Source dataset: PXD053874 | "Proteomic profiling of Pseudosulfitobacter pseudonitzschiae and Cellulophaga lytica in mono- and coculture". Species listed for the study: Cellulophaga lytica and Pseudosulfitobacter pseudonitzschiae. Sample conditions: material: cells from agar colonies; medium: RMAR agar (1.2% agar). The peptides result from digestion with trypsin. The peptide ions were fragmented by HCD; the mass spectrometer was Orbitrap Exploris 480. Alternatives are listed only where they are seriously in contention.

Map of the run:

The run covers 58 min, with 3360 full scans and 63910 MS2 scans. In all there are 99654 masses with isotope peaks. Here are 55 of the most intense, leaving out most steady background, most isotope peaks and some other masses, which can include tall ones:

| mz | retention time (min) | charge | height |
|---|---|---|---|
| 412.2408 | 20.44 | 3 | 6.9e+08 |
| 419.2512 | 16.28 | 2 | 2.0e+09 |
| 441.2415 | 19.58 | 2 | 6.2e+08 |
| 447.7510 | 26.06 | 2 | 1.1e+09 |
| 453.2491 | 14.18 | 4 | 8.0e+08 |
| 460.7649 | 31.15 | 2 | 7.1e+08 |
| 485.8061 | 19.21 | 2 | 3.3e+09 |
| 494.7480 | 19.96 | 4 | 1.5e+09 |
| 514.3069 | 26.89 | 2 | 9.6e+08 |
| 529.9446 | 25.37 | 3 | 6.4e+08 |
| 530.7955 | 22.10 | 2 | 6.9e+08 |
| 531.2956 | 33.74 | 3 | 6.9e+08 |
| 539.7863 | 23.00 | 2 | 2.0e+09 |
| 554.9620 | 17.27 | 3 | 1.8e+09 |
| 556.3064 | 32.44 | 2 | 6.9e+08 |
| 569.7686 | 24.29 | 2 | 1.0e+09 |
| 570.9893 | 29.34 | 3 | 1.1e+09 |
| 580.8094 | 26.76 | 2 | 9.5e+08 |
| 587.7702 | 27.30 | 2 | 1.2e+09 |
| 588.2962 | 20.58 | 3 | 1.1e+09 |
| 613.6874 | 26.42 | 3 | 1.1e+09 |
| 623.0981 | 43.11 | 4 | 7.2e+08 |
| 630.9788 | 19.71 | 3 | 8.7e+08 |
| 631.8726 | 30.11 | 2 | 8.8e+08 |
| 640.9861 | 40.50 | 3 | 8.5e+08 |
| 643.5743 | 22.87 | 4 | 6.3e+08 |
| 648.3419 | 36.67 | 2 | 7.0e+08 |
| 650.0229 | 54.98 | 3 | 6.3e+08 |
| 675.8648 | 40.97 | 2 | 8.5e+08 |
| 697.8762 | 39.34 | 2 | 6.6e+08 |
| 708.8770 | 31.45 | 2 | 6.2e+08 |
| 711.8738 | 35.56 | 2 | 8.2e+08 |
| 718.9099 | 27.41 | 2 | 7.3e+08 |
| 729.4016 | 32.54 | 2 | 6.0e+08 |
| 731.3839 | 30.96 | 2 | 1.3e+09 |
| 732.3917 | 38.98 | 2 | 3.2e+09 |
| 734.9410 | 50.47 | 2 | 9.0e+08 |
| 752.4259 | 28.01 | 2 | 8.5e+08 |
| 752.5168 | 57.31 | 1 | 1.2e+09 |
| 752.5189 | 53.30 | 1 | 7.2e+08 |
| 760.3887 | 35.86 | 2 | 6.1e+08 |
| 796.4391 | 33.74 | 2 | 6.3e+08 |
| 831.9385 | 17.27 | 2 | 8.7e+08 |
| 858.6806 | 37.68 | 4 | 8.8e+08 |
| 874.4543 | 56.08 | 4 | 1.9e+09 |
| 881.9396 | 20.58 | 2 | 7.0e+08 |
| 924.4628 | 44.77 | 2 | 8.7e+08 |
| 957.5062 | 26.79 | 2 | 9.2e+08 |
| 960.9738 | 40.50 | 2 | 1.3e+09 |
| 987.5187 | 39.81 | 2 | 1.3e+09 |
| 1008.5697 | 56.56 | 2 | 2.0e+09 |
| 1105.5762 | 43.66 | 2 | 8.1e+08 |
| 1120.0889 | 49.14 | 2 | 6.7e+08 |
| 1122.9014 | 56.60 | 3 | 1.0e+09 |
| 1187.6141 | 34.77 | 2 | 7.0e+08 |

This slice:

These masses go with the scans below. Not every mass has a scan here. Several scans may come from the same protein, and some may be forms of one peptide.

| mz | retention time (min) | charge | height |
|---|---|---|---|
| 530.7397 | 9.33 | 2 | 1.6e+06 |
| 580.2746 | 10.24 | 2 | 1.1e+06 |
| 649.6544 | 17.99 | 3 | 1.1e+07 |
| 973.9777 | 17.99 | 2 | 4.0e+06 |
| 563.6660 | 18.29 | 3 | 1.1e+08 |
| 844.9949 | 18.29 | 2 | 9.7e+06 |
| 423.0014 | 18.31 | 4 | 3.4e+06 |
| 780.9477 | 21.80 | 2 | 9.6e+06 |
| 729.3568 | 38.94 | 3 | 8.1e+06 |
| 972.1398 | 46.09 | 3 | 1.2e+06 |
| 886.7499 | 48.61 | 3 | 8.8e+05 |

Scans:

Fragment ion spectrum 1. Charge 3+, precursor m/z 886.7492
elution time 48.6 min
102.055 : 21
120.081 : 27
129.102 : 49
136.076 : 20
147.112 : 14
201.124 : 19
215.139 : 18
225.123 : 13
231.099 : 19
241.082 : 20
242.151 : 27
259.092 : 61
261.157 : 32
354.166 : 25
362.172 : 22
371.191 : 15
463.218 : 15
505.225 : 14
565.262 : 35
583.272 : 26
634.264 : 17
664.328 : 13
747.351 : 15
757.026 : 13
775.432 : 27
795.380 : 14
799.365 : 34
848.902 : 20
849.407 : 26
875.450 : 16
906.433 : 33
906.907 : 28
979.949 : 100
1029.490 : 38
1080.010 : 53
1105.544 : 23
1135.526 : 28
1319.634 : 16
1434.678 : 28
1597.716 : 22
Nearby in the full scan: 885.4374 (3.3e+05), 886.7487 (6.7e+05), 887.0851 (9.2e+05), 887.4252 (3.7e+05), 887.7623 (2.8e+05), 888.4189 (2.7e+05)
Top hit: EELQTVFDVYDDVTEKIEEDNK
Assignment confidence: 99%
Labelled peaks: 147.112 = y1; 261.157 = y2; 505.225 = y4; 634.264 = y5; 747.351 = y6; 875.450 = y7; 1105.544 = y9; 1319.634 = y11; 1434.678 = y12; 1597.716 = y13; 799.365 = y13²⁺; 848.902 = y14²⁺; 979.949 = y16²⁺; 1029.490 = y17²⁺; 1080.010 = y18²⁺; 259.092 = b2; 129.102 = y1-H2O; 1135.526 = y19-NH3²⁺; 241.082 = b2-H2O; 354.166 = b3-H2O; 583.272 = b5-H2O; 102.055 = a1; 231.099 = a2; 201.124 = internal-TV; 242.151 = internal-LQ; 362.172 = internal-VFD; 371.191 = internal-ELQ; 463.218 = internal-TVFD; 120.081 = immonium F; 136.076 = immonium Y; 849.407 = y14²⁺ isotope

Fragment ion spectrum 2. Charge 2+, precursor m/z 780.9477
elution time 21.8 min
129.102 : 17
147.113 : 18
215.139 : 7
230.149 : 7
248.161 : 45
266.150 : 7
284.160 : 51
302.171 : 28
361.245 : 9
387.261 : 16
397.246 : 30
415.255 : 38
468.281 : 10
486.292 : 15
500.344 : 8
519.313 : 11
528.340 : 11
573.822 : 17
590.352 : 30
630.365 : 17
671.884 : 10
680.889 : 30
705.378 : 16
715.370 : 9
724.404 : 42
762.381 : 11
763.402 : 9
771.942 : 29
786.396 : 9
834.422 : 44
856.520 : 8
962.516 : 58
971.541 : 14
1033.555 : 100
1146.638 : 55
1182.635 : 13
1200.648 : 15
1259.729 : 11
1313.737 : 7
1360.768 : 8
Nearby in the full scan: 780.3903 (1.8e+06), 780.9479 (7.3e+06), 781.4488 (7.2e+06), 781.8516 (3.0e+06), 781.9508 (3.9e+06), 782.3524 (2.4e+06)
Top hit: ISTLLAKEDAGTITK
Assignment confidence: 99%
Labelled peaks: 147.113 = y1; 248.161 = y2; 361.245 = y3; 519.313 = y5; 590.352 = y6; 705.378 = y7; 834.422 = y8; 962.516 = y9; 1033.555 = y10; 1146.638 = y11; 573.822 = y11²⁺; 1259.729 = y12; 630.365 = y12²⁺; 1360.768 = y13; 680.889 = y13²⁺; 724.404 = y14²⁺; 302.171 = b3; 415.255 = b4; 528.340 = b5; 856.520 = b8; 971.541 = b9; 1200.648 = b12; 1313.737 = b13; 129.102 = y1-H2O; 230.149 = y2-H2O; 671.884 = y13-H2O²⁺; 284.160 = b3-H2O; 397.246 = b4-H2O; 1182.635 = b12-H2O; 387.261 = a4; 500.344 = a5; 771.942 = precursor-H2O²⁺; 215.139 = internal-TL

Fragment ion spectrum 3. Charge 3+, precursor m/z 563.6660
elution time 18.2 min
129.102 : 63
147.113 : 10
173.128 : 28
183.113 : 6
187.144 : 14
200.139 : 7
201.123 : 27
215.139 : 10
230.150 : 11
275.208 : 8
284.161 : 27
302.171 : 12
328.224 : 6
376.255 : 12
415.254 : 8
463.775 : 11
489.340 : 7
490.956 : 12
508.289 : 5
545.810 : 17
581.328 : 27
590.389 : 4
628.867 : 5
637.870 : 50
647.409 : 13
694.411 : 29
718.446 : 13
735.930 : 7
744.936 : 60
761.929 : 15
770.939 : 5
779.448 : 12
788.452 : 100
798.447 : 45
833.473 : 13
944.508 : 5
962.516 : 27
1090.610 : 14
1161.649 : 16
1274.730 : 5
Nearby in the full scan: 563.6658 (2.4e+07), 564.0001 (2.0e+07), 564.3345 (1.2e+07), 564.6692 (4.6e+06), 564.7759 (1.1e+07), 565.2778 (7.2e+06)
Relative to scan 2, the neutral mass is about 128.10 Da heavier. Shared peaks include scan 2's b3, b4 and y1. Shifted by that mass: that scan's y2 to 376.255 (y3 here), y3 to 489.340 (y4 here), y5 to 647.409 (y6 here), y6 to 718.446 (y7 here), y7 to 833.473 (y8 here).
Top hit: ISTLLAKEDAGTITKK
Assignment confidence: 99%
Labelled peaks: 147.113 = y1; 275.208 = y2; 376.255 = y3; 489.340 = y4; 590.389 = y5; 647.409 = y6; 718.446 = y7; 833.473 = y8; 962.516 = y9; 1090.610 = y10; 545.810 = y10²⁺; 1161.649 = y11; 581.328 = y11²⁺; 1274.730 = y12; 637.870 = y12²⁺; 694.411 = y13²⁺; 744.936 = y14²⁺; 788.452 = y15²⁺; 201.123 = b2; 302.171 = b3; 415.254 = b4; 129.102 = y1-H2O; 944.508 = y9-H2O; 628.867 = y12-H2O²⁺; 735.930 = y14-H2O²⁺; 779.448 = y15-H2O²⁺; 183.113 = b2-H2O; 284.161 = b3-H2O; 173.128 = a2; 187.144 = internal-TL-CO; 200.139 = internal-AK; 215.139 = internal-TL; 230.150 = internal-TK; 328.224 = internal-TLL

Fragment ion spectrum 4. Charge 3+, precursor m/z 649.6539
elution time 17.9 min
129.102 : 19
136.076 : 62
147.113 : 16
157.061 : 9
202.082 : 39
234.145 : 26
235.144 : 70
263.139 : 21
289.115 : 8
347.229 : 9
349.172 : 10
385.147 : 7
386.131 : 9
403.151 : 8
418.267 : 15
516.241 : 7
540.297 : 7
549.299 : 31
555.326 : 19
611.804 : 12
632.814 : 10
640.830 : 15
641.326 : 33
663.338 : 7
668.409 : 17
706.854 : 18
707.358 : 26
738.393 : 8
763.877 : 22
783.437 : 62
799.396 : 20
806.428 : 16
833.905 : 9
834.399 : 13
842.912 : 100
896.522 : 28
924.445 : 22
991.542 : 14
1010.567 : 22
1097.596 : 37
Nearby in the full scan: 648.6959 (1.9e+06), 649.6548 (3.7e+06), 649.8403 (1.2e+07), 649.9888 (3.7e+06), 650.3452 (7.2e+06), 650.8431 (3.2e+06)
Top hit: VYSANSGNYGKVSASIDSK
Assignment confidence: 99%
Labelled peaks: 147.113 = y1; 234.145 = y2; 349.172 = y3; 707.358 = y7; 806.428 = y8; 991.542 = y10; 663.338 = y13²⁺; 706.854 = y14²⁺; 763.877 = y15²⁺; 799.396 = y16²⁺; 842.912 = y17²⁺; 924.445 = y18²⁺; 263.139 = b2; 129.102 = y1-H2O; 833.905 = y17-H2O²⁺; 834.399 = y17-NH3²⁺; 235.144 = a2; 136.076 = immonium Y
Likely also present: SNSNIDLHASLK/2 at m/z 649.84, with 202.082 = b2; 289.115 = b3; 347.229 = y3; 418.267 = y4; 516.241 = b5; 555.326 = y5; 668.409 = y6; 783.437 = y7; 896.522 = y8; 1010.567 = y9; 1097.596 = y10

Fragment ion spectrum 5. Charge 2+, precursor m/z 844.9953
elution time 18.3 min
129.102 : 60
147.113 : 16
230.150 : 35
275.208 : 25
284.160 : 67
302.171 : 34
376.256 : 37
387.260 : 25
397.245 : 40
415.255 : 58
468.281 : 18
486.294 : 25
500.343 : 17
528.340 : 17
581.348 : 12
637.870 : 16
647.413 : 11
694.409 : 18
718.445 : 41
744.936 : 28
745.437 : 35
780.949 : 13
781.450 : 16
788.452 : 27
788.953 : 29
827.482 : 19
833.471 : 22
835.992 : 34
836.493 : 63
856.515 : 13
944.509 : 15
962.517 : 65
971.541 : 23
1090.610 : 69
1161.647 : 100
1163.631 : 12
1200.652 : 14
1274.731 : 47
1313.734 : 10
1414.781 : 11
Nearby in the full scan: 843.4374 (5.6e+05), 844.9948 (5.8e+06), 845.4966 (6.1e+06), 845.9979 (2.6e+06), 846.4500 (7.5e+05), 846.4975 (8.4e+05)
The same neutral mass as scan 3, in a different charge state and at about the same time. Shared peaks include scan 3's y9, y10, y11, y12, y12²⁺, y13²⁺, y14²⁺ and y15²⁺.
Top hit: ISTLLAKEDAGTITKK
Assignment confidence: 99%
Labelled peaks: 147.113 = y1; 275.208 = y2; 376.256 = y3; 647.413 = y6; 718.445 = y7; 833.471 = y8; 962.517 = y9; 1090.610 = y10; 1161.647 = y11; 1274.731 = y12; 637.870 = y12²⁺; 694.409 = y13²⁺; 744.936 = y14²⁺; 788.452 = y15²⁺; 302.171 = b3; 415.255 = b4; 528.340 = b5; 856.515 = b8; 971.541 = b9; 1200.652 = b12; 1313.734 = b13; 1414.781 = b14; 129.102 = y1-H2O; 944.509 = y9-H2O; 284.160 = b3-H2O; 397.245 = b4-H2O; 387.260 = a4; 500.343 = a5; 835.992 = precursor-H2O²⁺; 230.150 = internal-TK; 745.437 = y14²⁺ isotope; 788.953 = y15²⁺ isotope; 836.493 = precursor-H2O²⁺ isotope

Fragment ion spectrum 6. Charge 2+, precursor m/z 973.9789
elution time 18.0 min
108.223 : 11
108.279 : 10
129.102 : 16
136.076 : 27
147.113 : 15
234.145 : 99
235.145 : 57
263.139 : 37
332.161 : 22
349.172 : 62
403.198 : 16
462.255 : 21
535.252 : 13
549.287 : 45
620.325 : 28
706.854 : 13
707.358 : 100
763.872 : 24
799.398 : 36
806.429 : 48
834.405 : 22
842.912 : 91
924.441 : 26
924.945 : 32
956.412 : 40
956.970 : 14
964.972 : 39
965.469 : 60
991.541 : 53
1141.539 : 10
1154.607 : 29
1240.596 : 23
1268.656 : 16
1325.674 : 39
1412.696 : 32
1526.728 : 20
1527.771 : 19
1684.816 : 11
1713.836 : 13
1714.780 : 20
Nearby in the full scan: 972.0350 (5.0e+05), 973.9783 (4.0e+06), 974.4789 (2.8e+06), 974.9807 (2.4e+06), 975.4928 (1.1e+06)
Same neutral mass as scan 4, in a different charge state and at about the same time. Shared peaks include scan 4's y7, y8, y10, y14²⁺, y15²⁺, y16²⁺, y17²⁺ and y18²⁺.
Top hit: VYSANSGNYGKVSASIDSK
Assignment confidence: 99%
Labelled peaks: 147.113 = y1; 234.145 = y2; 349.172 = y3; 462.255 = y4; 549.287 = y5; 620.325 = y6; 707.358 = y7; 806.429 = y8; 991.541 = y10; 1154.607 = y11; 1268.656 = y12; 1325.674 = y13; 1412.696 = y14; 706.854 = y14²⁺; 763.872 = y15²⁺; 799.398 = y16²⁺; 1684.816 = y17; 842.912 = y17²⁺; 924.441 = y18²⁺; 263.139 = b2; 535.252 = b5; 956.412 = b9; 1141.539 = b11; 1240.596 = b12; 129.102 = y1-H2O; 834.405 = y17-NH3²⁺; 332.161 = b3-H2O; 403.198 = b4-H2O; 235.145 = a2; 964.972 = precursor-H2O²⁺; 965.469 = precursor-NH3²⁺; 136.076 = immonium Y; 924.945 = y18²⁺ isotope

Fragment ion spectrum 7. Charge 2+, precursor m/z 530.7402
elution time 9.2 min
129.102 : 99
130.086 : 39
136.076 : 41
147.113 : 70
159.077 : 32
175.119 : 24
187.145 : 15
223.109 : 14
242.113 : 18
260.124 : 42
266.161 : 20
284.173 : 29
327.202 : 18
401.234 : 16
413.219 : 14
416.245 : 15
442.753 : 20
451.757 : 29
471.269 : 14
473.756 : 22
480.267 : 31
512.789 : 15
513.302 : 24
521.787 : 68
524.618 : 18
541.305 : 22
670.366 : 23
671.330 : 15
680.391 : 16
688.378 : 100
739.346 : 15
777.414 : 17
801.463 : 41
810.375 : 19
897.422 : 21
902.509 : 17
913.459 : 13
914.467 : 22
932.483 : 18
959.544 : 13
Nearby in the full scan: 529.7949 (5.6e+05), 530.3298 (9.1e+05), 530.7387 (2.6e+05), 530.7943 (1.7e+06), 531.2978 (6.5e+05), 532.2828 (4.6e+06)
Top hit: YSANSGNYGK
Assignment confidence: 80%
Alternatives: other, 20%
Labelled peaks: 147.113 = y1; 739.346 = y7; 810.375 = y8; 897.422 = y9; 129.102 = y1-H2O; 130.086 = y1-NH3; 223.109 = a2; 136.076 = immonium Y

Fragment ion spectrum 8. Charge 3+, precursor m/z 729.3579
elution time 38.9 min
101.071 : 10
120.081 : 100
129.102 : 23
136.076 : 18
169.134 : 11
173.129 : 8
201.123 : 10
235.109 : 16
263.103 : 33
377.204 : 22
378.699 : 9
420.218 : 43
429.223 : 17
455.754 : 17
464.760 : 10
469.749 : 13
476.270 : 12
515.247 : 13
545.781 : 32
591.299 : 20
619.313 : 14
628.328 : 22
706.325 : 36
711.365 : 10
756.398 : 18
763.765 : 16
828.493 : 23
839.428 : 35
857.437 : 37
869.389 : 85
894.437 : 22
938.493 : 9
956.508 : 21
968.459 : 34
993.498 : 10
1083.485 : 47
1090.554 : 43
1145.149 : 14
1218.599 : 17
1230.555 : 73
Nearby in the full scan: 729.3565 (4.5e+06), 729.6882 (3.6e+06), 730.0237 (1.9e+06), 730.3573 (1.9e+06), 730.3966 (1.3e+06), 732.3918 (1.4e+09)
Top hit: AGKEELQTVFDVYDDVTEK
Assignment confidence: 99%
Labelled peaks: 377.204 = y3; 476.270 = y4; 591.299 = y5; 706.325 = y6; 869.389 = y7; 968.459 = y8; 1083.485 = y9; 1230.555 = y10; 515.247 = b5; 628.328 = b6; 378.699 = b7²⁺; 857.437 = b8; 429.223 = b8²⁺; 956.508 = b9; 1218.599 = b11; 129.102 = y1-H2O; 120.081 = b3-H2O²⁺; 839.428 = b8-H2O; 420.218 = b8-H2O²⁺; 938.493 = b9-H2O; 469.749 = b9-H2O²⁺; 101.071 = a2; 173.129 = internal-TV-CO; 201.123 = internal-TV; 235.109 = internal-FD-CO; 263.103 = internal-FD; 136.076 = immonium Y

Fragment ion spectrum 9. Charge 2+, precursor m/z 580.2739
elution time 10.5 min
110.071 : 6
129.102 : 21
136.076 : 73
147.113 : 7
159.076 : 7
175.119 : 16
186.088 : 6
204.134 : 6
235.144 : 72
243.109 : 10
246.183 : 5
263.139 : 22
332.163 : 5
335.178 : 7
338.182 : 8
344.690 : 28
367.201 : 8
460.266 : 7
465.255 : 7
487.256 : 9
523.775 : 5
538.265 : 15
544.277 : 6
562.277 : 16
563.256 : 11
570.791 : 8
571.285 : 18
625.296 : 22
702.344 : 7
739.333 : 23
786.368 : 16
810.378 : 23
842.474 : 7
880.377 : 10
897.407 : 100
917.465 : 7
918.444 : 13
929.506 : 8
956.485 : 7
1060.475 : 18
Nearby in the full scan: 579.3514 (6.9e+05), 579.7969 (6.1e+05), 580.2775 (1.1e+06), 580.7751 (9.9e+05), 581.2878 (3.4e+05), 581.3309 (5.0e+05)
Compared with scan 4, the neutral mass is about 787.41 Da lighter. Recurring here: that scan's b2 and y1. Moved by the same mass: that scan's y10 to 204.134 (y2 here).
Top hit: VYSANSGNYGK
Assignment confidence: 99%
Labelled peaks: 147.113 = y1; 204.134 = y2; 367.201 = y3; 538.265 = y5; 625.296 = y6; 739.333 = y7; 810.378 = y8; 897.407 = y9; 1060.475 = y10; 263.139 = b2; 129.102 = y1-H2O; 880.377 = y9-NH3; 332.163 = b3-H2O; 235.144 = a2; 159.076 = internal-SA; 186.088 = internal-AN; 136.076 = immonium Y

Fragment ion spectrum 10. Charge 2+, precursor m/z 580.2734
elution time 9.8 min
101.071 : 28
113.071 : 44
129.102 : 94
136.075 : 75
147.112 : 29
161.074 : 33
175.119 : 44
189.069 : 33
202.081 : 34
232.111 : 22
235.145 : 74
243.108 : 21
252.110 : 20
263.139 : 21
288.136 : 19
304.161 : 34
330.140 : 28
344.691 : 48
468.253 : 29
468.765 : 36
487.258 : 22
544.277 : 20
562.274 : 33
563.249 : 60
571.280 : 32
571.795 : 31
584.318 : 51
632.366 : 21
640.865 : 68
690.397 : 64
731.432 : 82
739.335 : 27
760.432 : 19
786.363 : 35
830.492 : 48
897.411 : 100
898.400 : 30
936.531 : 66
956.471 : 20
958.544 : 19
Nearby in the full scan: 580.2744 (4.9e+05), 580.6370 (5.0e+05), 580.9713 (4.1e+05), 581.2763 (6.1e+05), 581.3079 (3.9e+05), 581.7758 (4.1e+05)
Same precursor as scan 9. The peaks in common include that scan's b2, y1, y7 and y9.
Top hit: VYSANSGNYGK
Assignment confidence: 90%
Labelled peaks: 147.112 = y1; 739.335 = y7; 897.411 = y9; 263.139 = b2; 129.102 = y1-H2O; 235.145 = a2; 330.140 = internal-ANSG; 136.075 = immonium Y

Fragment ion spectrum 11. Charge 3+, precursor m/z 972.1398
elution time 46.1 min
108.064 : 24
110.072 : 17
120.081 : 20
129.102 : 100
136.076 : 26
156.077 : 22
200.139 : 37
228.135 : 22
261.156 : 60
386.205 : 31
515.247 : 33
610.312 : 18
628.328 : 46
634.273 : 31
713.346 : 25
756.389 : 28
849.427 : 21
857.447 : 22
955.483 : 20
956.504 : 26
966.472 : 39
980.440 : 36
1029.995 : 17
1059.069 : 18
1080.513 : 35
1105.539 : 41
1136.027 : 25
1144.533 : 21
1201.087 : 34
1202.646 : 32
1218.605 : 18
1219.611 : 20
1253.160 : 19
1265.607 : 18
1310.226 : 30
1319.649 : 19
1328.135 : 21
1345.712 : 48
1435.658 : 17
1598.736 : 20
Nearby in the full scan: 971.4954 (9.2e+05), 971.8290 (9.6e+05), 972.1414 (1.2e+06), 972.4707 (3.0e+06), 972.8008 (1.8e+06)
Compared with scan 1, this peptide measures about 256.17 Da heavier. Recurring here: that scan's y2, y5, y9 and y11.
Top hit: AGKEELQTVFDVYDDVTEKIEEDNK
Assignment confidence: 90%
Labelled peaks: 261.156 = y2; 634.273 = y5; 1105.539 = y9; 1319.649 = y11; 386.205 = b4; 515.247 = b5; 628.328 = b6; 756.389 = b7; 857.447 = b8; 956.504 = b9; 1218.605 = b11; 129.102 = y1-H2O; 610.312 = b6-H2O; 966.472 = precursor-NH3³⁺; 120.081 = immonium F; 136.076 = immonium Y; 1219.611 = b11 isotope

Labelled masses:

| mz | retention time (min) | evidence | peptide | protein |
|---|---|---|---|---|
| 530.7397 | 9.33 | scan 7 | YSANSGNYGK (uncertain) | TPR domain protein (F0RCF5), if the peptide is right |
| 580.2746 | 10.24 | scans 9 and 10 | VYSANSGNYGK | TPR domain protein (F0RCF5) |
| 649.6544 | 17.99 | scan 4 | VYSANSGNYGKVSASIDSK | TPR domain protein (F0RCF5) |
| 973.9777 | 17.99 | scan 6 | VYSANSGNYGKVSASIDSK | TPR domain protein (F0RCF5) |
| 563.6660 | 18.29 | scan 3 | ISTLLAKEDAGTITKK | TPR domain protein (F0RCF5) |
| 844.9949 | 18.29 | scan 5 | ISTLLAKEDAGTITKK | TPR domain protein (F0RCF5) |
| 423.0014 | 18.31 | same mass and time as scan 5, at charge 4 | ISTLLAKEDAGTITKK | TPR domain protein (F0RCF5) |
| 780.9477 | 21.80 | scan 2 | ISTLLAKEDAGTITK | TPR domain protein (F0RCF5) |
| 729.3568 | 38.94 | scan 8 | AGKEELQTVFDVYDDVTEK | TPR domain protein (F0RCF5) |
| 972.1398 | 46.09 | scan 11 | AGKEELQTVFDVYDDVTEKIEEDNK | TPR domain protein (F0RCF5) |
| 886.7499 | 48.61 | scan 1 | EELQTVFDVYDDVTEKIEEDNK | TPR domain protein (F0RCF5) |

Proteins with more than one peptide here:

- Scans 1, 2, 3, 4, 5, 6, 8, 9, 10 and 11: 7 peptides of TPR domain protein (Celly_0800, F0RCF5). These scans cover residues 171-195, 201-216 and 223-241 of its 462 residues. Scan 7 may belong here too.